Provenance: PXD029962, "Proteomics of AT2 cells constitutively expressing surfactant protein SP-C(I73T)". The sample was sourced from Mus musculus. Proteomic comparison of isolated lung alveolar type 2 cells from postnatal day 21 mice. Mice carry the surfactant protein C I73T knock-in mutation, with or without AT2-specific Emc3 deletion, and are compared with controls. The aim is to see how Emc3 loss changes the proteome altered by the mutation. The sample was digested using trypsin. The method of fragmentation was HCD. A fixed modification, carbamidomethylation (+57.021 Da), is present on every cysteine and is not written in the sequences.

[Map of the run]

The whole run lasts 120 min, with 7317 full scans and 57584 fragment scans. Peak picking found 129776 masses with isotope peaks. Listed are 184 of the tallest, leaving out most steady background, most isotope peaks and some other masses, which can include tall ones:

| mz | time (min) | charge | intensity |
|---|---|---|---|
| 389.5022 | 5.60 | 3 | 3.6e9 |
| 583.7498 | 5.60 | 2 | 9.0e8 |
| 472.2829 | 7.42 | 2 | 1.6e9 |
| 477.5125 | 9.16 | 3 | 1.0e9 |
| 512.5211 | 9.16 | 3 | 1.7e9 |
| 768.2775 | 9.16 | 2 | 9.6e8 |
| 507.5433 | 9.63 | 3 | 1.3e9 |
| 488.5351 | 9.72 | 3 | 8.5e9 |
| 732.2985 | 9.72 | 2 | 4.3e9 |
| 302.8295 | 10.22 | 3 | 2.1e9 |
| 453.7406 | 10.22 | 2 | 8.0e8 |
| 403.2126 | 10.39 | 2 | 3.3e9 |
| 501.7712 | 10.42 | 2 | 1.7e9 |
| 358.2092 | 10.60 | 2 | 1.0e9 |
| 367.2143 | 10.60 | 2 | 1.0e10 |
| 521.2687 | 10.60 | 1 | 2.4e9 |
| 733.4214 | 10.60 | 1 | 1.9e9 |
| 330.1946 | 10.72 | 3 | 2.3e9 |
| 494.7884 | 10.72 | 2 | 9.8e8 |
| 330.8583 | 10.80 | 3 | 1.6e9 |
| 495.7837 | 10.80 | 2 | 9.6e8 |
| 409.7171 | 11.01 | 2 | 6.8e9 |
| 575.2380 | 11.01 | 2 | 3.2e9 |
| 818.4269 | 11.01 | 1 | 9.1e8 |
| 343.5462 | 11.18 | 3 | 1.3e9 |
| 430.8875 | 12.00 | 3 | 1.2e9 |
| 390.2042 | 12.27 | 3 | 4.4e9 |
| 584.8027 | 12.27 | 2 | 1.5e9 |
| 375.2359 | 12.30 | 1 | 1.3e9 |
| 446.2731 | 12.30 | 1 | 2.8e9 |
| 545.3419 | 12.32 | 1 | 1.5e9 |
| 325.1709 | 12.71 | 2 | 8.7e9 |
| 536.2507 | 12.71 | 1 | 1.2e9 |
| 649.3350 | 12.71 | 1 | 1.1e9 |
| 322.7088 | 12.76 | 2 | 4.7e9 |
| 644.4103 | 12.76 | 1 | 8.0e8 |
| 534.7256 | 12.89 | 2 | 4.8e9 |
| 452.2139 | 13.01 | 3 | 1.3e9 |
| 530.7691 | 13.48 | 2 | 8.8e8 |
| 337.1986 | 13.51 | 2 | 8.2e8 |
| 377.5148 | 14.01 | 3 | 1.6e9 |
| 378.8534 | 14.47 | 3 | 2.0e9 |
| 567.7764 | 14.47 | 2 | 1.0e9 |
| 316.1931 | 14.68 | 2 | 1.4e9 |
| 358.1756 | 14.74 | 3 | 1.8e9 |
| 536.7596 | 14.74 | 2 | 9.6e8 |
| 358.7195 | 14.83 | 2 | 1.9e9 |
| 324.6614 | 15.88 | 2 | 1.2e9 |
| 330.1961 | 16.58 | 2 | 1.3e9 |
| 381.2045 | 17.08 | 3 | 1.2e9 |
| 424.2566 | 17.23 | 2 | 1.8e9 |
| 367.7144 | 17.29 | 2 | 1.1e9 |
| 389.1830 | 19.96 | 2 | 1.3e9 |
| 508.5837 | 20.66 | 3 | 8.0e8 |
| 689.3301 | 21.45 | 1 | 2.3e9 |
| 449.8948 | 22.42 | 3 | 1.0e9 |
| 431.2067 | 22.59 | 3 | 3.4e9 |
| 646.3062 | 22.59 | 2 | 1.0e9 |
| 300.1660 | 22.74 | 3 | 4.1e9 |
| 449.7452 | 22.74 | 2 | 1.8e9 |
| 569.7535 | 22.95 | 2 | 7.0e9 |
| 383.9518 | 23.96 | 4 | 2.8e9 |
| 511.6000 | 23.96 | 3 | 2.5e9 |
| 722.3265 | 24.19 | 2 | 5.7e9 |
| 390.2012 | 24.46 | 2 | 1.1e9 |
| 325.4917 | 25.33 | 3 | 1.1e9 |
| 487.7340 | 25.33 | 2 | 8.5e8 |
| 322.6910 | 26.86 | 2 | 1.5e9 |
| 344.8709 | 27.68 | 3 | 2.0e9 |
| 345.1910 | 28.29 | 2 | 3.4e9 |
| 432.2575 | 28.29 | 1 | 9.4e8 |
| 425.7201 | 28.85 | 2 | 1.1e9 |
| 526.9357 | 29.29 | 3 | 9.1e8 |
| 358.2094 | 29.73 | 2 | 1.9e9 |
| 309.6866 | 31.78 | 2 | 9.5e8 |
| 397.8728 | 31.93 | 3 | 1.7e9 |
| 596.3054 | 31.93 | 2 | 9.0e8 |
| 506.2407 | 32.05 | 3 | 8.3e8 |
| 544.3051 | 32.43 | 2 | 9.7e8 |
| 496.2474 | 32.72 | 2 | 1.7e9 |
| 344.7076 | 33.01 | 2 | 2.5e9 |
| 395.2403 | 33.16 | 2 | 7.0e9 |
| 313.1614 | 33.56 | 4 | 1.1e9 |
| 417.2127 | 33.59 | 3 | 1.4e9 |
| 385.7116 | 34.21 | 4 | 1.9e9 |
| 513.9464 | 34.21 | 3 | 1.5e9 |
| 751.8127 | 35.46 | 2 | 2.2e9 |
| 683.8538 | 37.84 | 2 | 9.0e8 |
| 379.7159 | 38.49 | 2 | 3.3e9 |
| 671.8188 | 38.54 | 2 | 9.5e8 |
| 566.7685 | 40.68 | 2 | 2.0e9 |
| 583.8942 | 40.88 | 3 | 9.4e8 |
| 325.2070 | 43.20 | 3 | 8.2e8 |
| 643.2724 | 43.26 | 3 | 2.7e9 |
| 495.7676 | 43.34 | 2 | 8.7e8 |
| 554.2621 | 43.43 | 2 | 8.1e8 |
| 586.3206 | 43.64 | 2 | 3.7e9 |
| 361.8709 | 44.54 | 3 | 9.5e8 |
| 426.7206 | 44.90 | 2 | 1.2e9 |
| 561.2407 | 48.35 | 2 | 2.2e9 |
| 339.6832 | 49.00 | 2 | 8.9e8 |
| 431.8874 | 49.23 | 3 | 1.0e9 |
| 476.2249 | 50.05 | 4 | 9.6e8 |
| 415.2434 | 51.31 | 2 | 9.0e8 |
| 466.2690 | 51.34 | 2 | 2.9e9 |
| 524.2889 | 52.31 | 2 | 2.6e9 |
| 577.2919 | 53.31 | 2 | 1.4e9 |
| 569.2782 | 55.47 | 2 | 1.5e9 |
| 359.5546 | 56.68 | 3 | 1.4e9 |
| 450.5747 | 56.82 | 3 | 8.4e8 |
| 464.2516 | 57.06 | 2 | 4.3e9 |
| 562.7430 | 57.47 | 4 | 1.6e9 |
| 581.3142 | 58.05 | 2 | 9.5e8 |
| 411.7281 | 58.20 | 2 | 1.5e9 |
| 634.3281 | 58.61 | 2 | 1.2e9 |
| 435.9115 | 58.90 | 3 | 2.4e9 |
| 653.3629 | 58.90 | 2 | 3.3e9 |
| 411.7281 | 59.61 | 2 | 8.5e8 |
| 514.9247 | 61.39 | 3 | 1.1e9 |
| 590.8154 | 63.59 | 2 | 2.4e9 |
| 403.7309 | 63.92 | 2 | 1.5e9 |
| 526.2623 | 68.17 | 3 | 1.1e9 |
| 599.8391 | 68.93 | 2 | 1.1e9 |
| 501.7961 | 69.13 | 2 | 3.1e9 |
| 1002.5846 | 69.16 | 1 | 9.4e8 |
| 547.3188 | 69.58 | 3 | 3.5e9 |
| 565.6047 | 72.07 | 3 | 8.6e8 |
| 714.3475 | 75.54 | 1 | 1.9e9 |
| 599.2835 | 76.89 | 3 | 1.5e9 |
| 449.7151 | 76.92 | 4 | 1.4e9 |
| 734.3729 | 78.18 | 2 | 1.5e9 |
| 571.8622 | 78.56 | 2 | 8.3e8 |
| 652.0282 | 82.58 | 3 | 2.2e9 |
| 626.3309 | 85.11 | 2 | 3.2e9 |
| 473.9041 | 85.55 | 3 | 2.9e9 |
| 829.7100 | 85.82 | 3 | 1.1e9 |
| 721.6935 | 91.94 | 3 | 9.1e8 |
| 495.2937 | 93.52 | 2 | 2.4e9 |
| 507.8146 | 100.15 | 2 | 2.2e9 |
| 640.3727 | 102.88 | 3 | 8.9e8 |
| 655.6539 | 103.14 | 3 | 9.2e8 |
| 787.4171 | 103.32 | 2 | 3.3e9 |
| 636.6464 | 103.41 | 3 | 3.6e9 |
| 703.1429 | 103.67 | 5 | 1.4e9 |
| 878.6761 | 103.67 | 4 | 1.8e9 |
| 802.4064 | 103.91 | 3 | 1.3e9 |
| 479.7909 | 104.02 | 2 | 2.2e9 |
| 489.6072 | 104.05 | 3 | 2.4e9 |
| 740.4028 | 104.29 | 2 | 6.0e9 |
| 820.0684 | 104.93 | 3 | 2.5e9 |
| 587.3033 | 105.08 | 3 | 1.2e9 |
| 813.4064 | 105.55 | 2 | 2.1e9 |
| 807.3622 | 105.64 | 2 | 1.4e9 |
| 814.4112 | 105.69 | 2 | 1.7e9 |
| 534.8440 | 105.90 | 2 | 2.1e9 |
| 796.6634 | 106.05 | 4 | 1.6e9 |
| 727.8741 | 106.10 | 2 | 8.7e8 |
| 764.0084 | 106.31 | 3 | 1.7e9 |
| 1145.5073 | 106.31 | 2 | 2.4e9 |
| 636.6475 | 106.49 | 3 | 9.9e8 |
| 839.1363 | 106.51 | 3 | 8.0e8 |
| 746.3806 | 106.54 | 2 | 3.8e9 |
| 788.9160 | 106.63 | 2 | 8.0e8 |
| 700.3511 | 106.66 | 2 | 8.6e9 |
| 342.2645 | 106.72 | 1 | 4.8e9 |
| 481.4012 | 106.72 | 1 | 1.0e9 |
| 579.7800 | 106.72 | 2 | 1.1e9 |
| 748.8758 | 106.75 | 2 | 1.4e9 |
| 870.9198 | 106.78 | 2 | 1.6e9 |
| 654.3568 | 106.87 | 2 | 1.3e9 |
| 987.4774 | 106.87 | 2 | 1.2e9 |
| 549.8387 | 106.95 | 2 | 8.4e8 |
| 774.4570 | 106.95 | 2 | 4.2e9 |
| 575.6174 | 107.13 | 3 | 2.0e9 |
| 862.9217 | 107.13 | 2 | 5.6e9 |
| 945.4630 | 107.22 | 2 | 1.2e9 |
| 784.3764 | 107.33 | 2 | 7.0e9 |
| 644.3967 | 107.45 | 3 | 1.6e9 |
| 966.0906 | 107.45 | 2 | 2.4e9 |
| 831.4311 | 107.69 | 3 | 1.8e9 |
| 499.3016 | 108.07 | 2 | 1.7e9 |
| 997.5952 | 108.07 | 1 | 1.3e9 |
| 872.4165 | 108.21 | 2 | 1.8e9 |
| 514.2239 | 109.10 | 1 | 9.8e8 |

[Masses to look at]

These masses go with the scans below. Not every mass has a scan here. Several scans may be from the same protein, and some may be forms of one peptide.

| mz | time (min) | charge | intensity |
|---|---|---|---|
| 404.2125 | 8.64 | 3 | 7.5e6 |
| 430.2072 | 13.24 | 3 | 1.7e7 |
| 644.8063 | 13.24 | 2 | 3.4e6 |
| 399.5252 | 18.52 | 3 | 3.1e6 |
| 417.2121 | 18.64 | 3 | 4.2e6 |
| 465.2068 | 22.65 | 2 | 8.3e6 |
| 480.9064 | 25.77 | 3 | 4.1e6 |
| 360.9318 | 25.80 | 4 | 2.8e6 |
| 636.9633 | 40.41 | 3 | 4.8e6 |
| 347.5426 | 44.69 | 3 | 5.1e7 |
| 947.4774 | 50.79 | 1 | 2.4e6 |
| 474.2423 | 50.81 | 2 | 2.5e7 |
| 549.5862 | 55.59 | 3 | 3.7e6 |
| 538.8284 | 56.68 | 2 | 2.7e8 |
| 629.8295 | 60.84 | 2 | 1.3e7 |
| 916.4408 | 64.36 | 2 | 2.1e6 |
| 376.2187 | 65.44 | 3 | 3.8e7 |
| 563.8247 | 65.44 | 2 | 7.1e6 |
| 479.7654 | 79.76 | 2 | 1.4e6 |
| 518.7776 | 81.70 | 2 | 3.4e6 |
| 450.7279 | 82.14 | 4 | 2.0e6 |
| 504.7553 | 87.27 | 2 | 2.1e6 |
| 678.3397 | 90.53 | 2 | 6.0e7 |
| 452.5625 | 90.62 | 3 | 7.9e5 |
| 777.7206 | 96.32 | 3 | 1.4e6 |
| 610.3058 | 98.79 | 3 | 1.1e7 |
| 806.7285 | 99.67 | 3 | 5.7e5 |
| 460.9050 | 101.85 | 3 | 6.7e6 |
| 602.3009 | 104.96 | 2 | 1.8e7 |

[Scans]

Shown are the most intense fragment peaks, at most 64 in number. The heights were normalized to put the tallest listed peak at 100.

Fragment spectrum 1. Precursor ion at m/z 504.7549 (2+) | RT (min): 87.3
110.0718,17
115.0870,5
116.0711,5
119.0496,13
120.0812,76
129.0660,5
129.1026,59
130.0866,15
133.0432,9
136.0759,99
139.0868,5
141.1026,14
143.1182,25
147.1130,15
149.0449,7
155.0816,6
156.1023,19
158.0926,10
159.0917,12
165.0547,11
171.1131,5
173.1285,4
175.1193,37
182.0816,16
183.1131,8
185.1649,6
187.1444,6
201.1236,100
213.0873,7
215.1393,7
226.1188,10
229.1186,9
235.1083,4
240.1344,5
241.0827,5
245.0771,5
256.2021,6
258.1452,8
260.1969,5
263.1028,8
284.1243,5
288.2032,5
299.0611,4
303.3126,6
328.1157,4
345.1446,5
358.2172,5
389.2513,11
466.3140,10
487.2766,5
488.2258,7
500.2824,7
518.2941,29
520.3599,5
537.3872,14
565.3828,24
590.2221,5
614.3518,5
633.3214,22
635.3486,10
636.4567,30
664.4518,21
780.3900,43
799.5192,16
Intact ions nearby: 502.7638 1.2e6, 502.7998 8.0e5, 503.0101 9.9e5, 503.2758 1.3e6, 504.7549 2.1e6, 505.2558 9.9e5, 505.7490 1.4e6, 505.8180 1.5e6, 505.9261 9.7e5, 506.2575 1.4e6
What it could be:
1) DIFDETLR, probability 99%
Labelled peaks:
201.1236 → a2+
120.0812 → F immonium
780.3900 → y6+
175.1193 → y1+
518.2941 → y4+
633.3214 → y5+
389.2513 → y3+
158.0926 → y1-NH3+
229.1186 → b2+
500.2824 → y4-H2O+
288.2032 → y2+

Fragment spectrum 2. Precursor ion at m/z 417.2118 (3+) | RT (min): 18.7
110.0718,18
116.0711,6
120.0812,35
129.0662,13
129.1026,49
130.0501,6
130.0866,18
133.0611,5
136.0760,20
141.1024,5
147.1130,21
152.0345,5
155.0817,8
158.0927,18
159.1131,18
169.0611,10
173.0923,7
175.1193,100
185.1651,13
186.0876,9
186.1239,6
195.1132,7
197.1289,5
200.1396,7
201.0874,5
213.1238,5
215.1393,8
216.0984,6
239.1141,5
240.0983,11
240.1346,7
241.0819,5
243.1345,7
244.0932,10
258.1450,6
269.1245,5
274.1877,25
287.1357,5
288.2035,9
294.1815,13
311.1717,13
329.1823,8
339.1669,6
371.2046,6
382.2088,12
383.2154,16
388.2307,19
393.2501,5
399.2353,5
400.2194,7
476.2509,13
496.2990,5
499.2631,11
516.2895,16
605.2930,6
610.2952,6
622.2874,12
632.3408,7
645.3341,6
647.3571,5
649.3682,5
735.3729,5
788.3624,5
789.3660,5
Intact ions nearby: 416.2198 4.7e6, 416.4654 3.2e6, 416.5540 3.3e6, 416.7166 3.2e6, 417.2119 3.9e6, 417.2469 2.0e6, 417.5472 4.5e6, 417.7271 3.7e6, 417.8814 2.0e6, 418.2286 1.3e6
What it could be:
1) KAEFEEQNVR, probability 99%
Labelled peaks:
175.1193 → y1+
120.0812 → F immonium
274.1877 → y2+
388.2307 → y3+
158.0927 → y1-NH3+
516.2895 → y4+
311.1717 → b3-H2O+
476.2509 → b4+
499.2631 → y4-NH3+
329.1823 → b3+
200.1396 → b2+
645.3341 → y5+
605.2930 → b5+
371.2046 → y3-NH3+

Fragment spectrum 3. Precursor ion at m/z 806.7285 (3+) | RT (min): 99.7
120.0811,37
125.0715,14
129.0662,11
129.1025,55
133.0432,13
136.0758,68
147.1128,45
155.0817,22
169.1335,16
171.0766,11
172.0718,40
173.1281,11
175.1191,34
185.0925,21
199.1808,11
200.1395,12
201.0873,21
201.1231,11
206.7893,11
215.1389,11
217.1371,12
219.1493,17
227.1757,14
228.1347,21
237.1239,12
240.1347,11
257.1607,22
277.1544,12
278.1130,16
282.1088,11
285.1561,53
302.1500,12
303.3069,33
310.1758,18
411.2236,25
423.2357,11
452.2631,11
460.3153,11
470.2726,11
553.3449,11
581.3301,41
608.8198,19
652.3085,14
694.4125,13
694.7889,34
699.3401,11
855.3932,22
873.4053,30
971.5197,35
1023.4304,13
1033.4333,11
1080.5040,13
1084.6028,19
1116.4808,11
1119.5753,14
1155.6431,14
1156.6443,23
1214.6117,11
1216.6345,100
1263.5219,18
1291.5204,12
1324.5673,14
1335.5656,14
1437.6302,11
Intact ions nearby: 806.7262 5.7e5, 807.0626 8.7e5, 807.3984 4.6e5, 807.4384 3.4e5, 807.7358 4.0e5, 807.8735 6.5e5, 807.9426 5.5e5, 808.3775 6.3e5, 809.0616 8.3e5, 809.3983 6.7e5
What it could be:
1) EALRNDSSCTEALYNIGLTYK, probability 99%
Labelled peaks:
136.0758 → Y immonium
129.1025 → y1-H2O+
285.1561 → int(NIG)
147.1128 → y1+
581.3301 → y5+
971.5197 → y8+
873.4053 → b8+
411.2236 → y3+
855.3932 → b8-H2O+
201.0873 → b2+
1084.6028 → y9+
310.1758 → y2+
1263.5219 → b11+
1155.6431 → y10+
133.0432 → C(cam) immonium
694.4125 → y6+
1116.4808 → b10-H2O+
699.3401 → b6+
470.2726 → b4+
1033.4333 → b9+
452.2631 → b4-H2O+

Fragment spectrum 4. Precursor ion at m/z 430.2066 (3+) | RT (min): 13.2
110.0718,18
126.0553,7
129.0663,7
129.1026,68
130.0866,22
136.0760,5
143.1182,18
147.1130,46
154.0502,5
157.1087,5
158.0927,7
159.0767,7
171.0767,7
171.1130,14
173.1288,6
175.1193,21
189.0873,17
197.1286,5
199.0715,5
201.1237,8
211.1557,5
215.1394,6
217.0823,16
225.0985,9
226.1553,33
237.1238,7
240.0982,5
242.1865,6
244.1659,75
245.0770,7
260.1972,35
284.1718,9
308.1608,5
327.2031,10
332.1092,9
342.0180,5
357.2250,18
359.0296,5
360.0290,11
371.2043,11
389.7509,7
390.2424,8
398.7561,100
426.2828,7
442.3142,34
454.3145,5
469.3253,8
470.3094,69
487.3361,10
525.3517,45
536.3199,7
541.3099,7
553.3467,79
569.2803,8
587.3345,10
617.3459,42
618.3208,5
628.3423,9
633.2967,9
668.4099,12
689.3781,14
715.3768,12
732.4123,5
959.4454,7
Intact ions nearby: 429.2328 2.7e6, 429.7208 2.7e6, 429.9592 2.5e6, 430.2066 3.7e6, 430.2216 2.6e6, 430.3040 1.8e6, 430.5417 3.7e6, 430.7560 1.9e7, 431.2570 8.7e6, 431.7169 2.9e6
What it could be:
1) ISEDESSGLSHK, probability 90%
Labelled peaks:
129.1026 → y1-H2O+
147.1130 → y1+
130.0866 → y1-NH3+
110.0718 → H immonium
715.3768 → y7+
371.2043 → y3+
284.1718 → y2+
628.3423 → y6+
201.1237 → b2+
959.4454 → y9+
541.3099 → y5+
173.1288 → a2+

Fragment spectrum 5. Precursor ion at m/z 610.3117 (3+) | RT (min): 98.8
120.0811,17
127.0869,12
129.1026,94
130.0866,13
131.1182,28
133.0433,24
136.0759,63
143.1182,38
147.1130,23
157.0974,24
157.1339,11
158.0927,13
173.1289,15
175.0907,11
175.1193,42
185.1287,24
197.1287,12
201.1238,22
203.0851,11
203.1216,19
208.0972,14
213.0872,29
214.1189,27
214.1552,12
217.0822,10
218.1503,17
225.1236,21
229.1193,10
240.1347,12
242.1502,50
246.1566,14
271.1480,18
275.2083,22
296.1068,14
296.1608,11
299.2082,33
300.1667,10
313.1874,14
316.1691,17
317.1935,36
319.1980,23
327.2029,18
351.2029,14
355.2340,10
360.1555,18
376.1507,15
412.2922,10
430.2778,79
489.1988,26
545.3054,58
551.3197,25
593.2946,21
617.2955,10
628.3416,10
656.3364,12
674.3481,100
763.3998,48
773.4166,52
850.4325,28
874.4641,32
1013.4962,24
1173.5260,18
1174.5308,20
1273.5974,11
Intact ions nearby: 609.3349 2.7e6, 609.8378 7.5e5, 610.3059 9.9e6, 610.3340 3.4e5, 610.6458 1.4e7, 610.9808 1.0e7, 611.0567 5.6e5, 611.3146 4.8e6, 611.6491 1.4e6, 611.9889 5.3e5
What it could be:
1) IQLAMVCYSPDFEKK, probability 90%
Labelled peaks:
129.1026 → y1-H2O+
136.0759 → Y immonium
242.1502 → b2+
763.3998 → y6+
850.4325 → y7+
489.1988 → int(PDFE)
551.3197 → y4+
133.0433 → C(cam) immonium
1013.4962 → y8+
147.1130 → y1+
275.2083 → y2+
225.1236 → b2-NH3+
1174.5308 → y9+ iso1
1173.5260 → y9+
360.1555 → int(PDF)
316.1691 → int(LAM)
120.0811 → F immonium
313.1874 → int(QLA)
130.0866 → y1-NH3+
214.1552 → a2+
355.2340 → b3+
617.2955 → int(PDFEK)

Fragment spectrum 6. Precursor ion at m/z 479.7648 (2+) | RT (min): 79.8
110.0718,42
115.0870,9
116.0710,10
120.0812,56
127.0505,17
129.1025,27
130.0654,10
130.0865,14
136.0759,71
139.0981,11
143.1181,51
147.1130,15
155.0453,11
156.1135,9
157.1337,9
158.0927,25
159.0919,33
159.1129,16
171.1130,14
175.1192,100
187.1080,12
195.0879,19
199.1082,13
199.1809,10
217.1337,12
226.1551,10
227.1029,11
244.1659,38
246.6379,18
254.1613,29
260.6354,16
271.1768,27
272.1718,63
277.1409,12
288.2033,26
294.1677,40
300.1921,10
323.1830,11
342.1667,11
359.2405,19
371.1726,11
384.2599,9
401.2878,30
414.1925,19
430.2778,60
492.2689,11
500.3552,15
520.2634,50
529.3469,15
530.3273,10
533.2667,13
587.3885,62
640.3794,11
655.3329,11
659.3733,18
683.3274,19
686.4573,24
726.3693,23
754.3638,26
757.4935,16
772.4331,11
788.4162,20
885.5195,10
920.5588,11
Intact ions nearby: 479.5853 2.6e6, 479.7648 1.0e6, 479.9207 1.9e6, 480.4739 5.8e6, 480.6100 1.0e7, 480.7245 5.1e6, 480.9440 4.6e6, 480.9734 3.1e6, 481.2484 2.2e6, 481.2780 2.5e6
What it could be:
1) GLEEELLR, probability 99%
Labelled peaks:
175.1192 → y1+
143.1181 → a2+
401.2878 → y3+
271.1768 → y2-NH3+
288.2033 → y2+
158.0927 → y1-NH3+
788.4162 → y6+
659.3733 → y5+
171.1130 → b2+
530.3273 → y4+
384.2599 → y3-NH3+
Looks chimeric with: RHPEYAVSVLLR, 3+, precursor 480.61. Ions: b2+ 294.1677, y4+ 500.3552, b4+ 520.2634, y5+ 587.3885, b5+ 683.3274, y6+ 686.4573, b6+ 754.3638, y7+ 757.4935, y8+ 920.5588

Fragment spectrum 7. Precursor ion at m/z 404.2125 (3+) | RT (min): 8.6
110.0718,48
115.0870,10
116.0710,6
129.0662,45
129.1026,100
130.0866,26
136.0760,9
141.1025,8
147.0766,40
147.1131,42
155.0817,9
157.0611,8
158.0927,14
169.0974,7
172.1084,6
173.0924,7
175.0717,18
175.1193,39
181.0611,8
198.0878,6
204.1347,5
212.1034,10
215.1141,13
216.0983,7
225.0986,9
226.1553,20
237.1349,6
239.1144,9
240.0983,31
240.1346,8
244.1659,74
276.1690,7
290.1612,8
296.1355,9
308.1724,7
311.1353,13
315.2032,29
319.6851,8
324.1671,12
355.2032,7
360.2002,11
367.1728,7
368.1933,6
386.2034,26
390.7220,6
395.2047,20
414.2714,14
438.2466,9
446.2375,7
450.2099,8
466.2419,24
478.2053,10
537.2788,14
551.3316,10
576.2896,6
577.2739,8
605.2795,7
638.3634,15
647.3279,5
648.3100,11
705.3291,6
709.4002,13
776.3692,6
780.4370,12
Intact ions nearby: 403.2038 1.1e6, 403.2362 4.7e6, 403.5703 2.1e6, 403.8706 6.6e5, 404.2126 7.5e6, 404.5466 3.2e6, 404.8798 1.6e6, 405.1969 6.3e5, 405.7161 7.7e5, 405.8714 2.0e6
What it could be:
1) SSQQAASHVAPK, probability 99%
Labelled peaks:
129.1026 → y1-H2O+
244.1659 → y2+
110.0718 → H immonium
147.1131 → y1+
147.0766 → a2+
315.2032 → y3+
130.0866 → y1-NH3+
395.2047 → int(ASHV)
226.1553 → y2-H2O+
175.0717 → b2+
638.3634 → y6+
414.2714 → y4+
709.4002 → y7+
780.4370 → y8+
324.1671 → int(SHV)
551.3316 → y5+
296.1355 → int(ASH)
319.6851 → y6++
157.0611 → b2-H2O+
276.1690 → y5++
308.1724 → int(HVA)
355.2032 → y7++
367.1728 → int(AASH)
446.2375 → y9-NH3++
390.7220 → y8++

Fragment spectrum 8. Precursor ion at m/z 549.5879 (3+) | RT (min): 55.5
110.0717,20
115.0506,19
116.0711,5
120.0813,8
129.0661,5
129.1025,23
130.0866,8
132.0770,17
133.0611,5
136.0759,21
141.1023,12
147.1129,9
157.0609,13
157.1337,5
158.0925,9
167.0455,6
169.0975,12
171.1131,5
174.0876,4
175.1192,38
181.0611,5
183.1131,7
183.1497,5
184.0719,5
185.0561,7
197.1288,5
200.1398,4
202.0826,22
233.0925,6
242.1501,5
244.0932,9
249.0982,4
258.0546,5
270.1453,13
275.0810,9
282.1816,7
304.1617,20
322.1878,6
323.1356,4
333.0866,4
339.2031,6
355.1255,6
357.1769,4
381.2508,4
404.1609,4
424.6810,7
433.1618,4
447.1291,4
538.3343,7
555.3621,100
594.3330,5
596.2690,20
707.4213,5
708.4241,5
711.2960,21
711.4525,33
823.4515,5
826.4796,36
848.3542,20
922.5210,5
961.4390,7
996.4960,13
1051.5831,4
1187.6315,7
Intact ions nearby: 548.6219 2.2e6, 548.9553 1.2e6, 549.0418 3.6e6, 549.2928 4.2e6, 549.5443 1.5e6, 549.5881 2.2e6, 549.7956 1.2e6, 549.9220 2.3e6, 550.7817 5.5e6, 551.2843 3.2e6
What it could be:
1) SNLQDQLHDYEER, probability 99%
Labelled peaks:
175.1192 → y1+
202.0826 → b2+
711.2960 → y5+
136.0759 → Y immonium
110.0717 → H immonium
304.1617 → y2+
596.2690 → y4+
848.3542 → y6+
158.0925 → y1-NH3+
424.6810 → y6++
185.0561 → b2-NH3+
961.4390 → y7+
184.0719 → b2-H2O+
357.1769 → int(LQD)
174.0876 → a2+

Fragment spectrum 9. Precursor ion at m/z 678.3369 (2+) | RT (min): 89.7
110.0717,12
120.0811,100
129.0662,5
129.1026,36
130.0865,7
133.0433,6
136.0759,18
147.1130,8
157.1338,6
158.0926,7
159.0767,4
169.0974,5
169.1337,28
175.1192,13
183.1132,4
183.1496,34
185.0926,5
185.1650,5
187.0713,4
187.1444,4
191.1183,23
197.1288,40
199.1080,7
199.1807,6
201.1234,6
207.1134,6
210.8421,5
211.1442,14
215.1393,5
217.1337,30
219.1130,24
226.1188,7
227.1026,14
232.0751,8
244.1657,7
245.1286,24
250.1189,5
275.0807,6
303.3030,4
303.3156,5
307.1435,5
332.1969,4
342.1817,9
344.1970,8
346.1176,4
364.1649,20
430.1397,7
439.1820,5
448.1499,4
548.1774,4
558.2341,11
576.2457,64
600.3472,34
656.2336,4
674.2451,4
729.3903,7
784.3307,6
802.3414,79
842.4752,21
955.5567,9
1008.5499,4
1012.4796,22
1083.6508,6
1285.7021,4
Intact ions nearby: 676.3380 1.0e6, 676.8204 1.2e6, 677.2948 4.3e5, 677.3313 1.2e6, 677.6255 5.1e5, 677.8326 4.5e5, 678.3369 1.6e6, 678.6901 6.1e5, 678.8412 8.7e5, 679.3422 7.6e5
What it could be:
1) VPFPIPEPDGCK, probability 99%
Labelled peaks:
120.0811 → F immonium
802.3414 → y7+
576.2457 → y5+
197.1288 → b2+
129.1026 → y1-H2O+
183.1496 → int(PI-CO)
217.1337 → int(PF-CO)
169.1337 → a2+
245.1286 → int(PF)
1012.4796 → y9+
364.1649 → y3+
211.1442 → int(PI)
227.1026 → int(PE)
558.2341 → y5-H2O+
342.1817 → int(PFP)
147.1130 → y1+
344.1970 → b3+
430.1397 → int(PDGC)
199.1080 → int(PE-CO)
130.0865 → y1-NH3+
133.0433 → C(cam) immonium
784.3307 → y7-H2O+
307.1435 → y2+
439.1820 → int(PEPD)
656.2336 → int(PEPDGC)

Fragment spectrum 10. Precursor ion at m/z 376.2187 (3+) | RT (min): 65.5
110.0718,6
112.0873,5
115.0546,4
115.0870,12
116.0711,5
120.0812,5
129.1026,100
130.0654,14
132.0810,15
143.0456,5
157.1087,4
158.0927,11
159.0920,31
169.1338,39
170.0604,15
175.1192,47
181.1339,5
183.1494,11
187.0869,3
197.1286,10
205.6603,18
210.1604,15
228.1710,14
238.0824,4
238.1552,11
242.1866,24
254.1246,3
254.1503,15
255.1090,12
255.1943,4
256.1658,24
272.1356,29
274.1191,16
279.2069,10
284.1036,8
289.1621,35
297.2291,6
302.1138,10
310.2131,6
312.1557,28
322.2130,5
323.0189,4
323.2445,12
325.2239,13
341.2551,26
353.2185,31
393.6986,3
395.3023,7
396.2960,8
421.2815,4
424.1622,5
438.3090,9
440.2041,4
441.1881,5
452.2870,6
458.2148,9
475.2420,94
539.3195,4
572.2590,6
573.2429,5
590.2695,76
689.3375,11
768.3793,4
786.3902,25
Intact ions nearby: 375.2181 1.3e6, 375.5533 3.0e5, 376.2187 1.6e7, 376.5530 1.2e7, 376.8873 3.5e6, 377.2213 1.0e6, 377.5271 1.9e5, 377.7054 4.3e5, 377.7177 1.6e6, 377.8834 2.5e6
What it could be:
1) IKVPVDWNR, probability 98%
Labelled peaks:
475.2420 → y3+
590.2695 → y4+
175.1192 → y1+
169.1338 → int(VP-CO)
289.1621 → y2+
159.0920 → W immonium
272.1356 → y2-NH3+
312.1557 → int(PVD)
341.2551 → b3+
786.3902 → y6+
242.1866 → b2+
274.1191 → int(DW-CO)
228.1710 → int(KV)
325.2239 → int(KVP)
323.2445 → b3-H2O+
689.3375 → y5+
158.0927 → y1-NH3+
197.1286 → int(VP)
302.1138 → int(DW)
458.2148 → y3-NH3+
438.3090 → b4+
572.2590 → y4-H2O+
573.2429 → y4-NH3+
112.0873 → R-NH3 immonium
768.3793 → y6-H2O+
421.2815 → b4-NH3+
157.1087 → y1-H2O+
393.6986 → y6++

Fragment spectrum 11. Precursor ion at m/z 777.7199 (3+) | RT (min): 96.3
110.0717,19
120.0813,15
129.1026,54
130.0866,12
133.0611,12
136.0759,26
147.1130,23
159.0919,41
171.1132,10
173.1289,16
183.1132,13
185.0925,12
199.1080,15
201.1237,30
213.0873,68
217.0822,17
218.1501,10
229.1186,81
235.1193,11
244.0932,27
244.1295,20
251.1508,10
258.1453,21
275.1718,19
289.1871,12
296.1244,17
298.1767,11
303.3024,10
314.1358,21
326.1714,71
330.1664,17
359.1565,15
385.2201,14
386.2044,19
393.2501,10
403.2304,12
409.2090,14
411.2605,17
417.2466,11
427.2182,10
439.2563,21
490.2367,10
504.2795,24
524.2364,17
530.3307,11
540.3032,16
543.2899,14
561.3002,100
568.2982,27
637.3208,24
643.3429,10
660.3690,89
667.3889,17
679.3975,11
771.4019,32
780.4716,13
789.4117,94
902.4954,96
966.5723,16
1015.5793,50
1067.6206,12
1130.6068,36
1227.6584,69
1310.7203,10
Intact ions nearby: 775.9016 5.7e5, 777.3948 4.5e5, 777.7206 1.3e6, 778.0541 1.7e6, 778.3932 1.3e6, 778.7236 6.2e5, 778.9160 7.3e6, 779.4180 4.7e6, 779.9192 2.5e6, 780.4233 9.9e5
What it could be:
1) SGVDQYDAWNQTSVIHLQAAK, probability 99%
Labelled peaks:
129.1026 → y1-H2O+
159.0919 → W immonium
201.1237 → y2-NH3+
136.0759 → Y immonium
147.1130 → y1+
244.1295 → b3+
110.0717 → H immonium
667.3889 → y6+
966.5723 → y9+
359.1565 → b4+
780.4716 → y7+
289.1871 → y3+
1067.6206 → y10+
130.0866 → y1-NH3+
530.3307 → y5+
417.2466 → y4+
218.1501 → y2+

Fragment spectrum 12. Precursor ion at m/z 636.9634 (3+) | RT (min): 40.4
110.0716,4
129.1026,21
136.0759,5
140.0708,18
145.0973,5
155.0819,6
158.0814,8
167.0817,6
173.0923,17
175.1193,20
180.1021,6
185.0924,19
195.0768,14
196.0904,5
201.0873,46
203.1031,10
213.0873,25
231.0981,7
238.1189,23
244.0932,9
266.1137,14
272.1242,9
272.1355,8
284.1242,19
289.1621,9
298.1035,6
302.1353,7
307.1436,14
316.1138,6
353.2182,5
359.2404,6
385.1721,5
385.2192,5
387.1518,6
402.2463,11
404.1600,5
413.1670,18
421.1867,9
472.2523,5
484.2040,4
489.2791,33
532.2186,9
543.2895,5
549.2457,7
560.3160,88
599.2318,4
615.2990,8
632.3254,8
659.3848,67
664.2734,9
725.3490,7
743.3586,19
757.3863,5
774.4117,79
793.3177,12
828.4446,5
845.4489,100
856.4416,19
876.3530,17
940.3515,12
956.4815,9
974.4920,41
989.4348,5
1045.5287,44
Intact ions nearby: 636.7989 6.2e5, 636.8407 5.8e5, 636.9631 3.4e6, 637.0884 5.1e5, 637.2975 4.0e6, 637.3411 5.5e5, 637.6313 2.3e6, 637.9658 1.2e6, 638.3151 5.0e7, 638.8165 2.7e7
What it could be:
1) KLEEDQIIM(ox)EDQNCK, probability 90%
Labelled peaks:
129.1026 → y1-H2O+
743.3586 → b6+
856.4416 → b7+
876.3530 → y7-CH4SO+
307.1436 → y2+
793.3177 → y6+
940.3515 → y7+
421.1867 → y3+
532.2186 → y4-NH3+
664.2734 → y5+
615.2990 → b5+
725.3490 → b6-H2O+
549.2457 → y4+
353.2182 → b3-H2O+
404.1600 → y3-NH3+
828.4446 → a7+
989.4348 → y8-CH4SO+

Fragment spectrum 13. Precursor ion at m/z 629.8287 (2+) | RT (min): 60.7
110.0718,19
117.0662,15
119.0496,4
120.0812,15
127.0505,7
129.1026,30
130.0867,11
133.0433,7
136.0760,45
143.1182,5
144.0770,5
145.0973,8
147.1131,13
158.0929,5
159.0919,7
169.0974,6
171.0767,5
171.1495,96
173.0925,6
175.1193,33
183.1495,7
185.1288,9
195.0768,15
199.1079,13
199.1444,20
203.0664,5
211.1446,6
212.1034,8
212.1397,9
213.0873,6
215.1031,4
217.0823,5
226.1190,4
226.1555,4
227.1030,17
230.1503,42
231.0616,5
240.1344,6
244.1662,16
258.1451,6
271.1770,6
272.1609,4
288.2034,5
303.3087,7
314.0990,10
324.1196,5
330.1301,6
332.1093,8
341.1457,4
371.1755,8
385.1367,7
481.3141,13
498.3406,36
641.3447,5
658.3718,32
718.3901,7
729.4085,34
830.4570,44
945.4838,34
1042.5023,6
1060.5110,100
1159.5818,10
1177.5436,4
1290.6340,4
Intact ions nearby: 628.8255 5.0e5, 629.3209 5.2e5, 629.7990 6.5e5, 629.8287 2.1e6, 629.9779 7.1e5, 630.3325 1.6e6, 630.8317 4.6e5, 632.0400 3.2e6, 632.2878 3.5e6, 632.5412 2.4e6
What it could be:
1) VVDDTACPLLR, probability 99%
Labelled peaks:
1060.5110 → y9+
171.1495 → a2+
830.4570 → y7+
498.3406 → y4+
729.4085 → y6+
945.4838 → y8+
175.1193 → y1+
658.3718 → y5+
199.1444 → b2+
481.3141 → y4-NH3+
314.0990 → int(DDT-H2O)
1159.5818 → y10+
145.0973 → int(TA-CO)
371.1755 → int(CPL)
332.1093 → int(DDT)
133.0433 → C(cam) immonium
183.1495 → int(PL-CO)
330.1301 → int(VDD)
271.1770 → y2-NH3+
173.0925 → int(TA)
1042.5023 → y9-H2O+
211.1446 → int(PL)
231.0616 → int(DD)
158.0929 → y1-NH3+
203.0664 → int(DD-CO)
288.2034 → y2+
641.3447 → y5-NH3+
217.0823 → int(DT)
215.1031 → int(VD)

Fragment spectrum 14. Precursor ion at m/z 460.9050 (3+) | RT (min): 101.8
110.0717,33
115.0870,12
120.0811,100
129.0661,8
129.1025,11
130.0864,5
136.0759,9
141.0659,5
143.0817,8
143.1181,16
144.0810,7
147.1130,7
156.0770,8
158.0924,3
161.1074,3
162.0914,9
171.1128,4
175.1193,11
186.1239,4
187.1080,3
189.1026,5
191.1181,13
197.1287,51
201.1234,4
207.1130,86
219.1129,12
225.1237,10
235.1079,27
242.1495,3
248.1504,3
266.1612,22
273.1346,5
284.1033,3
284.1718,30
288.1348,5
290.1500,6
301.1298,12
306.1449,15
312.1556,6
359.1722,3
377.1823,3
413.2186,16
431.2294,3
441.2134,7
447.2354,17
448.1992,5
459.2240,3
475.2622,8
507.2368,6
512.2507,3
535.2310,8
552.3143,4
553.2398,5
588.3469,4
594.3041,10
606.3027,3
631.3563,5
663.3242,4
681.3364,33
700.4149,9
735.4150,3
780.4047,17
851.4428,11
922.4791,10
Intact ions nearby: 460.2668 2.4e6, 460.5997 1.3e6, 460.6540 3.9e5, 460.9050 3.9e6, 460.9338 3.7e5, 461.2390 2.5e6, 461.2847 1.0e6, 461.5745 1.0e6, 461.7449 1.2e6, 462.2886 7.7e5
What it could be:
1) LDSAMQFLTAQR, probability 80%
2) AFASDNHLQIHK, probability 5%
The evidence is split between these peptides.
Labelled peaks for the first candidate:
120.0811 → F immonium
175.1193 → y1+
475.2622 → y4+
588.3469 → y5+
201.1234 → a2+
735.4150 → y6+
158.0924 → y1-NH3+

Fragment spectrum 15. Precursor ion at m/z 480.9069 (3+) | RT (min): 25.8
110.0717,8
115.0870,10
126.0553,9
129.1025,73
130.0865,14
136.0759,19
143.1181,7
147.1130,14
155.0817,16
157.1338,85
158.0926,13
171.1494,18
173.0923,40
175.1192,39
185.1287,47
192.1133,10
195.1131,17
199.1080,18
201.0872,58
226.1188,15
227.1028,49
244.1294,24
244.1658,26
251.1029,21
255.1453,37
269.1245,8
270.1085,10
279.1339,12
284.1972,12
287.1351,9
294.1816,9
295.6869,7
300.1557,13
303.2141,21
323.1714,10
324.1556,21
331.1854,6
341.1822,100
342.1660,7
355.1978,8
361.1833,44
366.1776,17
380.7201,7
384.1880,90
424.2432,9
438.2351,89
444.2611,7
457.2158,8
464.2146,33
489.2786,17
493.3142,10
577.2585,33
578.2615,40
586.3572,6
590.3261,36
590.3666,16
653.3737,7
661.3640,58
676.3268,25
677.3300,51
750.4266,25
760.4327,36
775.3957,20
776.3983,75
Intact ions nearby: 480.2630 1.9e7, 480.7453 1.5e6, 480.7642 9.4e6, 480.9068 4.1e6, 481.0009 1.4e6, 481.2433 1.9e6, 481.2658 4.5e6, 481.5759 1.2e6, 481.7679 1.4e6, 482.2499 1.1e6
What it could be:
1) DYKAEEDPAKFK, probability 90%
Labelled peaks:
129.1025 → y1-H2O+
251.1029 → a2+
136.0759 → Y immonium
590.3666 → y5+
147.1130 → y1+
130.0865 → y1-NH3+
493.3142 → y4+
294.1816 → y2+
295.6869 → y5++
Looks chimeric with: AIVVTDGER, 2+, precursor 480.26. Ions: y1+ 175.1192, b2+ 185.1287, b3+ 284.1972, y3+ 361.1833, y5+ 577.2585, y6+ 676.3268, y7+ 775.3957

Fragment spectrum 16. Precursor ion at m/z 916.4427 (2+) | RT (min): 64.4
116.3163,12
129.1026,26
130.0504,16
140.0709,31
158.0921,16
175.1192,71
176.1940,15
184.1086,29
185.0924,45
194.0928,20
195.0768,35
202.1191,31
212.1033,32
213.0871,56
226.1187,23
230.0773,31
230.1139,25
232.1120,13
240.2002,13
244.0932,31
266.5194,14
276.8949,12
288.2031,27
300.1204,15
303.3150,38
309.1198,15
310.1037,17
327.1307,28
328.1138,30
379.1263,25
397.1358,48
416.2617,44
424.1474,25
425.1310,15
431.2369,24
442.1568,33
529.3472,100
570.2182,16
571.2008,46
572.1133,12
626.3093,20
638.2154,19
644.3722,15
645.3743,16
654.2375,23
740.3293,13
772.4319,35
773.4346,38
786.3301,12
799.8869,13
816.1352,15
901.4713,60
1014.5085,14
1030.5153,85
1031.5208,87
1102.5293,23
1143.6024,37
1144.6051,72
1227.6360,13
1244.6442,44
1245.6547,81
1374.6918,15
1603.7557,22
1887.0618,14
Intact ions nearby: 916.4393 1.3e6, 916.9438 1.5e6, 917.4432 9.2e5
What it could be:
1) QTDNETLEEQDIQLR, probability 99%
Labelled peaks:
529.3472 → y4+
1031.5208 → y8+ iso1
1030.5153 → y8+
175.1192 → y1+
901.4713 → y7+
213.0871 → b2-NH3+
571.2008 → b5-NH3+
416.2617 → y3+
1244.6442 → y10+
1143.6024 → y9+
772.4319 → y6+
442.1568 → b4-NH3+
212.1033 → b2-H2O+
202.1191 → a2+
244.0932 → int(NE)
230.0773 → int(DN)
328.1138 → b3-NH3+
327.1307 → b3-H2O+
288.2031 → y2+
230.1139 → b2+
158.0921 → y1-NH3+
570.2182 → b5-H2O+
644.3722 → y5+

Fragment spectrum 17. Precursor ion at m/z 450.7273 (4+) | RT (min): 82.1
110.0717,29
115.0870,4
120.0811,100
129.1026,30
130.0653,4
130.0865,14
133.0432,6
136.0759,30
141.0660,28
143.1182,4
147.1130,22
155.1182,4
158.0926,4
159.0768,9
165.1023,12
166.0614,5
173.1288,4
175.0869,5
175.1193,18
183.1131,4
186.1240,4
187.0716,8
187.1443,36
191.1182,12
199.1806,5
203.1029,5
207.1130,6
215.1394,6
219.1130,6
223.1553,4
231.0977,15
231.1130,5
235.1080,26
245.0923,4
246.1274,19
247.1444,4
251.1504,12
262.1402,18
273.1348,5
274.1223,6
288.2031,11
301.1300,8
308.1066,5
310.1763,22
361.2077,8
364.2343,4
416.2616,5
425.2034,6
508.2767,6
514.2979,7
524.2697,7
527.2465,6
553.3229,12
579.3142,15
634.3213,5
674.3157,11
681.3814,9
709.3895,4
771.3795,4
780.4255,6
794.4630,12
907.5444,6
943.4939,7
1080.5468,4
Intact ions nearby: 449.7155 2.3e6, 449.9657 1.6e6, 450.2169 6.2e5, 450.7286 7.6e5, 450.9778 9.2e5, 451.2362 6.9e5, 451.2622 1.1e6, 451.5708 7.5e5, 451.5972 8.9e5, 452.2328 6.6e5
What it could be:
1) ADFCIIHYAGKVDYK, probability 99%
Labelled peaks:
120.0811 → F immonium
136.0759 → Y immonium
129.1026 → y1-H2O+
110.0717 → H immonium
310.1763 → y2+
147.1130 → y1+
130.0865 → y1-NH3+
159.0768 → a2+
187.0716 → b2+
943.4939 → y8+
524.2697 → y4+
425.2034 → y3+
780.4255 → y7+
133.0432 → C(cam) immonium
1080.5468 → y9+
709.3895 → y6+
364.2343 → int(IIH)

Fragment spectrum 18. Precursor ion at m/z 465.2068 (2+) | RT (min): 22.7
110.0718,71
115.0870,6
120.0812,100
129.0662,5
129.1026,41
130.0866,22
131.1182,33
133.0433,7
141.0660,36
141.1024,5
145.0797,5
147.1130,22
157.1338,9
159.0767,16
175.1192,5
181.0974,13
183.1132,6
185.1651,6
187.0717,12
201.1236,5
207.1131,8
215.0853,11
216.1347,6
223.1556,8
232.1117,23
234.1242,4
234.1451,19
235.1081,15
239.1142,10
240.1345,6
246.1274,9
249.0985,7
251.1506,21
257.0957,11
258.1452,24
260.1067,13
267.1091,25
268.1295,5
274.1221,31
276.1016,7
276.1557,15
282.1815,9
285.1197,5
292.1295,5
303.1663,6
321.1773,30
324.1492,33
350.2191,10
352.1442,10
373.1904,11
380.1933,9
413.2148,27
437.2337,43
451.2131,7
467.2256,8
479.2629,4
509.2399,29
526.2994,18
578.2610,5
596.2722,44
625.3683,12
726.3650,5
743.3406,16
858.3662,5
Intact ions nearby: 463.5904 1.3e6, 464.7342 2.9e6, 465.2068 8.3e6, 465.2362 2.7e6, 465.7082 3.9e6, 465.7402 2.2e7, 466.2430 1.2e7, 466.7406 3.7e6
What it could be:
1) ADFSGMSSK, probability 99%
Labelled peaks:
120.0812 → F immonium
596.2722 → y6+
129.1026 → y1-H2O+
321.1773 → y3+
509.2399 → y5+
147.1130 → y1+
130.0866 → y1-NH3+
234.1451 → y2+
159.0767 → a2+
743.3406 → y7+
187.0717 → b2+
276.1016 → int(SGM)
216.1347 → y2-H2O+
303.1663 → y3-H2O+
578.2610 → y6-H2O+
858.3662 → y8+
292.1295 → int(FSG)

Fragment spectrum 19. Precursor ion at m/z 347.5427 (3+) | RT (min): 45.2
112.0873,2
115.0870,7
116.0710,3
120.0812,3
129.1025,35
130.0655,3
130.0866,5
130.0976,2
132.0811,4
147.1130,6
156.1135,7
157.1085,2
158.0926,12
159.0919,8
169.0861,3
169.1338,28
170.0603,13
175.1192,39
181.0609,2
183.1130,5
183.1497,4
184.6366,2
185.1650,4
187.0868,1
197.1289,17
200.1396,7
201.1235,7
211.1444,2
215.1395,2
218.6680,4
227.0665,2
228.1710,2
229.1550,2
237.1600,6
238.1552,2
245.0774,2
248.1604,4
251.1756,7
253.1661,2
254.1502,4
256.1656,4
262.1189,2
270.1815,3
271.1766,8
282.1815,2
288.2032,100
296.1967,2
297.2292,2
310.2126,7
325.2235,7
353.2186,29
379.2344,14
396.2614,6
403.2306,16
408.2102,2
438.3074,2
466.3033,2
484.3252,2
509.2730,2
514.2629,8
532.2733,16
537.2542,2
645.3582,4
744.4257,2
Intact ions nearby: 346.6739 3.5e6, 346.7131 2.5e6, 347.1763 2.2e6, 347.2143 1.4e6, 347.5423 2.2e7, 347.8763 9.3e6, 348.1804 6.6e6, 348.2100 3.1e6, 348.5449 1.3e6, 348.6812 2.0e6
What it could be:
1) AKPVLEDLR, probability 98%
Labelled peaks:
288.2032 → y2+
175.1192 → y1+
169.1338 → int(PV-CO)
197.1289 → int(PV)
403.2306 → y3+
532.2733 → y4+
379.2344 → b4-NH3+
158.0926 → y1-NH3+
271.1766 → y2-NH3+
514.2629 → y4-H2O+
325.2235 → int(KPV)
310.2126 → int(PVL)
200.1396 → b2+
396.2614 → b4+
183.1130 → b2-NH3+
645.3582 → y5+
112.0873 → R-NH3 immonium
227.0665 → int(ED-H2O)
157.1085 → y1-H2O+
438.3074 → int(KPVL)
744.4257 → y6+
245.0774 → int(ED)

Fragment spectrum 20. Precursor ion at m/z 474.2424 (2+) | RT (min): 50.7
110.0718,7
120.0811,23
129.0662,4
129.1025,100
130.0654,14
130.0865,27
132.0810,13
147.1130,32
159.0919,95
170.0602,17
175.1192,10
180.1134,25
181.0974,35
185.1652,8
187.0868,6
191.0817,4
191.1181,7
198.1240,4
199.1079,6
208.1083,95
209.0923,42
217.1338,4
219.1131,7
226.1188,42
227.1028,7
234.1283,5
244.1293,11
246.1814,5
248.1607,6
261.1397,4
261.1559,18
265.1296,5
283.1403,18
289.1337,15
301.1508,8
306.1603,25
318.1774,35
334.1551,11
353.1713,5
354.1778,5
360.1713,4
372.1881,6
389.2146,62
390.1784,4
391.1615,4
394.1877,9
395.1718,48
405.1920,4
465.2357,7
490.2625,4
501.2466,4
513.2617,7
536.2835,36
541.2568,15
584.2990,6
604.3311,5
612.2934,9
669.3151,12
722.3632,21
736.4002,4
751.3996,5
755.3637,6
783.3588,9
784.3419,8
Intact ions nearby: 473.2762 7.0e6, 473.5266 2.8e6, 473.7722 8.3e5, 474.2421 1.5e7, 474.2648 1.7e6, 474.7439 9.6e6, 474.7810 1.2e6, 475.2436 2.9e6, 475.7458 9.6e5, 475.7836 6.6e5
What it could be:
1) QPWFAGNK, probability 99%
Labelled peaks:
129.1025 → y1-H2O+
159.0919 → W immonium
208.1083 → b2-H2O+
389.2146 → y4+
395.1718 → b3-NH3+
209.0923 → b2-NH3+
226.1188 → b2+
536.2835 → y5+
318.1774 → y3+
147.1130 → y1+
130.0865 → y1-NH3+
306.1603 → int(WF-CO)
120.0811 → F immonium
722.3632 → y6+
261.1559 → y2+
541.2568 → b4-H2O+
669.3151 → b6-H2O+
244.1293 → y2-NH3+
334.1551 → int(WF)
394.1877 → b3-H2O+
783.3588 → b7-H2O+
612.2934 → b5-H2O+
784.3419 → b7-NH3+
301.1508 → y3-NH3+
219.1131 → int(FA)
465.2357 → precursor-H2O++
191.1181 → int(FA-CO)
372.1881 → y4-NH3+
353.1713 → y6-NH3++
198.1240 → a2+
390.1784 → int(FAGN)
129.0662 → int(AG)
405.1920 → int(WFA)

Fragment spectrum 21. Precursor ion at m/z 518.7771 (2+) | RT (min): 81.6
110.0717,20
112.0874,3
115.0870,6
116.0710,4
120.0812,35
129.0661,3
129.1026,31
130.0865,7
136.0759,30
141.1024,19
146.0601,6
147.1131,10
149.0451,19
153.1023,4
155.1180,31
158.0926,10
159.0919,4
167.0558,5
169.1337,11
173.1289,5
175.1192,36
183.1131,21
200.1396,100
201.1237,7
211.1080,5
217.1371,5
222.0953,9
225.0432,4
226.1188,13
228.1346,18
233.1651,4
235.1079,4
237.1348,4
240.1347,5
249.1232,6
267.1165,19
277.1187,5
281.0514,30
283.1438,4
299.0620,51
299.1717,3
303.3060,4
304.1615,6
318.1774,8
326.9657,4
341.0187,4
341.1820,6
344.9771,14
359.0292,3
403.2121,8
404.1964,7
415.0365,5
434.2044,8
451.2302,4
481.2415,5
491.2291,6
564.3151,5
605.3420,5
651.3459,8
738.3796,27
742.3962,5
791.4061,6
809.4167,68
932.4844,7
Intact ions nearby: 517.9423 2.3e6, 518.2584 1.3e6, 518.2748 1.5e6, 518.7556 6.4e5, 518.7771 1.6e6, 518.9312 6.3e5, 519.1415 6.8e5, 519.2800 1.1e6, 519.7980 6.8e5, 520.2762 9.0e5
What it could be:
1) NIASSIFER, probability 99%
Labelled peaks:
200.1396 → a2+
809.4167 → y7+
175.1192 → y1+
120.0812 → F immonium
738.3796 → y6+
183.1131 → int(SI-H2O)
228.1346 → b2+
158.0926 → y1-NH3+
651.3459 → y5+
434.2044 → y3-NH3+
201.1237 → int(SI)
791.4061 → y7-H2O+
249.1232 → int(FE-CO)
304.1615 → y2+
277.1187 → int(FE)
211.1080 → b2-NH3+
564.3151 → y4+
173.1289 → int(SI-CO)
451.2302 → y3+
299.1717 → b3+
112.0874 → R-NH3 immonium

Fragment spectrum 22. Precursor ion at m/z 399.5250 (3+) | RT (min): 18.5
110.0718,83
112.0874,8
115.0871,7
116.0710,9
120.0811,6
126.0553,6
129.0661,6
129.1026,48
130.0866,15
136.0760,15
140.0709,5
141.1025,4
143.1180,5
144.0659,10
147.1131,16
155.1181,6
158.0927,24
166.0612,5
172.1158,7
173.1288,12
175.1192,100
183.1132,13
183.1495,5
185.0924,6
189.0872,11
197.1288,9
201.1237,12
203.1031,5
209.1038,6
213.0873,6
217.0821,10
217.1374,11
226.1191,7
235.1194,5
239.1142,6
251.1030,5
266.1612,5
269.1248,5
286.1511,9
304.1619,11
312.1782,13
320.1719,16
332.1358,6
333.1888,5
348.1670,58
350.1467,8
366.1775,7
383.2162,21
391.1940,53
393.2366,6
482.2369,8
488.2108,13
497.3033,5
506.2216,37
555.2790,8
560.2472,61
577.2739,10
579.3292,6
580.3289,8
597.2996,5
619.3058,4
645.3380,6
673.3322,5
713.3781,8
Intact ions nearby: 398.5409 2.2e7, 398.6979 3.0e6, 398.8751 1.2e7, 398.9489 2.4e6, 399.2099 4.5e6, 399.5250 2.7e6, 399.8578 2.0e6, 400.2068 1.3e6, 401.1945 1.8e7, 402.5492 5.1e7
What it could be:
1) EVHPDIDSER, probability 99%
Labelled peaks:
175.1192 → y1+
110.0718 → H immonium
560.2472 → b5-H2O+
348.1670 → b3-H2O+
391.1940 → y3+
506.2216 → y4+
158.0927 → y1-NH3+
488.2108 → y4-H2O+
201.1237 → a2+
189.0872 → int(SE-CO)
304.1619 → y2+
217.0821 → int(SE)
286.1511 → y2-H2O+
112.0874 → R-NH3 immonium
350.1467 → int(HPD)
366.1775 → b3+
213.0873 → int(PD)
185.0924 → int(PD-CO)
235.1194 → int(HP)
673.3322 → b6-H2O+
619.3058 → y5+

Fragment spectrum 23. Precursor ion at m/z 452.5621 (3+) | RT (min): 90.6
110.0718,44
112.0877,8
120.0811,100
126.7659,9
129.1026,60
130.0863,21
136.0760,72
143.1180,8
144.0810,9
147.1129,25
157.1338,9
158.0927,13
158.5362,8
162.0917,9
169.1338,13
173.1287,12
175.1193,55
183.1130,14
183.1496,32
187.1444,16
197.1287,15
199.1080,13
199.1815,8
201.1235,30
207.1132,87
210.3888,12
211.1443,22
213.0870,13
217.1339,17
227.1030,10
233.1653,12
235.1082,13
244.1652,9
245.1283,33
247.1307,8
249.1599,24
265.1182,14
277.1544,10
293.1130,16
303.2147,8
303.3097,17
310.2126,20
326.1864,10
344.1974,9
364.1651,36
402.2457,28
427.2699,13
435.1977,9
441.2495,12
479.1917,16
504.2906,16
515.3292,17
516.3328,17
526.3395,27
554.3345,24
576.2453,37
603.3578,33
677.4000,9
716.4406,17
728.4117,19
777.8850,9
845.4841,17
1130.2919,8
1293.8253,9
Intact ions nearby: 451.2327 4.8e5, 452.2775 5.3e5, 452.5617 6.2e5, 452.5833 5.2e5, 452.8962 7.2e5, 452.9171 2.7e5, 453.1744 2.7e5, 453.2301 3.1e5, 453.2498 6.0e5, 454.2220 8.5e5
Same neutral mass as scan 9, in a different charge state. Shared peaks include scan 9's b2+, b3+, y1+, y3+ and y5+.
What it could be:
1) VPFPIPEPDGCK, probability 99%
Labelled peaks:
120.0811 → F immonium
129.1026 → y1-H2O+
576.2453 → y5+
364.1651 → y3+
526.3395 → a5+
147.1129 → y1+
554.3345 → b5+
130.0863 → y1-NH3+
479.1917 → y4+
197.1287 → b2+
169.1338 → a2+
441.2495 → b4+
326.1864 → b3-H2O+
344.1974 → b3+

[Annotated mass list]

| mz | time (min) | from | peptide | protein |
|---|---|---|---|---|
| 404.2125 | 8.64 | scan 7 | SSQQAASHVAPK | Cp |
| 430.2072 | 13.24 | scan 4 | ISEDESSGLSHK | Bltp3b |
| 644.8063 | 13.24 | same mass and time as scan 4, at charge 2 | ISEDESSGLSHK | Bltp3b |
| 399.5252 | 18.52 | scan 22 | EVHPDIDSER | Acox2 |
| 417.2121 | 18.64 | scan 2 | KAEFEEQNVR | Cggbp1 |
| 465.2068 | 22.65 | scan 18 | ADFSGMSSK | Serpinb6 |
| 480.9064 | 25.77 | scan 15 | DYKAEEDPAKFK | Pitpna |
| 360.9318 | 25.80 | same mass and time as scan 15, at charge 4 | DYKAEEDPAKFK | Pitpna |
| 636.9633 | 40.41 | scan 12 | KLEEDQIIM(ox)EDQNCK | Myh9 |
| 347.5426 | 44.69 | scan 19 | AKPVLEDLR | APOA1 of Bos taurus, a contaminant |
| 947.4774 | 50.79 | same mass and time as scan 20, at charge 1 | QPWFAGNK | Gstm2 |
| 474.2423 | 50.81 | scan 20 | QPWFAGNK | Gstm2 |
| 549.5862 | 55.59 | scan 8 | SNLQDQLHDYEER | Ccdc39 |
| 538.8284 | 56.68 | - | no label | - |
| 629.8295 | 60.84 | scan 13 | VVDDTACPLLR | Slc44a2 |
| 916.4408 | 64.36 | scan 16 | QTDNETLEEQDIQLR | Ccdc39 |
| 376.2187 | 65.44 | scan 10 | IKVPVDWNR | Lcp1 |
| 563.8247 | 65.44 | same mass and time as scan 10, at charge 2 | IKVPVDWNR | Lcp1 |
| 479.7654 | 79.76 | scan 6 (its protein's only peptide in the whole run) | GLEEELLR | Tcea3 (rests on one peptide) |
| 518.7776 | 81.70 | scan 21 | NIASSIFER | Dnai2 |
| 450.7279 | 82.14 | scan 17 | ADFCIIHYAGKVDYK | Myh9 (or a close relative) |
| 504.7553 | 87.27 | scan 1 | DIFDETLR | Ccdc39 |
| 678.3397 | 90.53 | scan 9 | VPFPIPEPDGCK | Npc2 |
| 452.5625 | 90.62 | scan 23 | VPFPIPEPDGCK | Npc2 |
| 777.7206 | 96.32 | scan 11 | SGVDQYDAWNQTSVIHLQAAK | Acox2 |
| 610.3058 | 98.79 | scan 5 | IQLAMVCYSPDFEKK | Gstm2 |
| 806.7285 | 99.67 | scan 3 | EALRNDSSCTEALYNIGLTYK | Ift88 |
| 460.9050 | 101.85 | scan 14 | LDSAMQFLTAQR (uncertain) | Ppox, if the peptide is right |
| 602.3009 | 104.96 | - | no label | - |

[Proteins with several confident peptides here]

- Scans 1, 8 and 16: 3 peptides of Coiled-coil domain-containing protein 39 (Ccdc39, Q9D5Y1). These scans cover residues 39-51, 338-345 and 815-829 of its 937 residues.
- Scans 5 and 20: 2 peptides of Glutathione S-transferase Mu 2 (Gstm2, P15626). These scans cover residues 109-123 and 145-152 of its 218 residues.
- Scans 11 and 22: 2 peptides of Peroxisomal acyl-coenzyme A oxidase 2 (Acox2, Q9QXD1). These scans cover residues 17-26 and 524-544 of its 681 residues.
- Scans 12 and 17: 2 peptides of Myosin-9 (Myh9, Q8VDD5). These scans cover residues 566-580 and 975-989 of its 1960 residues. 1 of the peptides could also come from a close relative.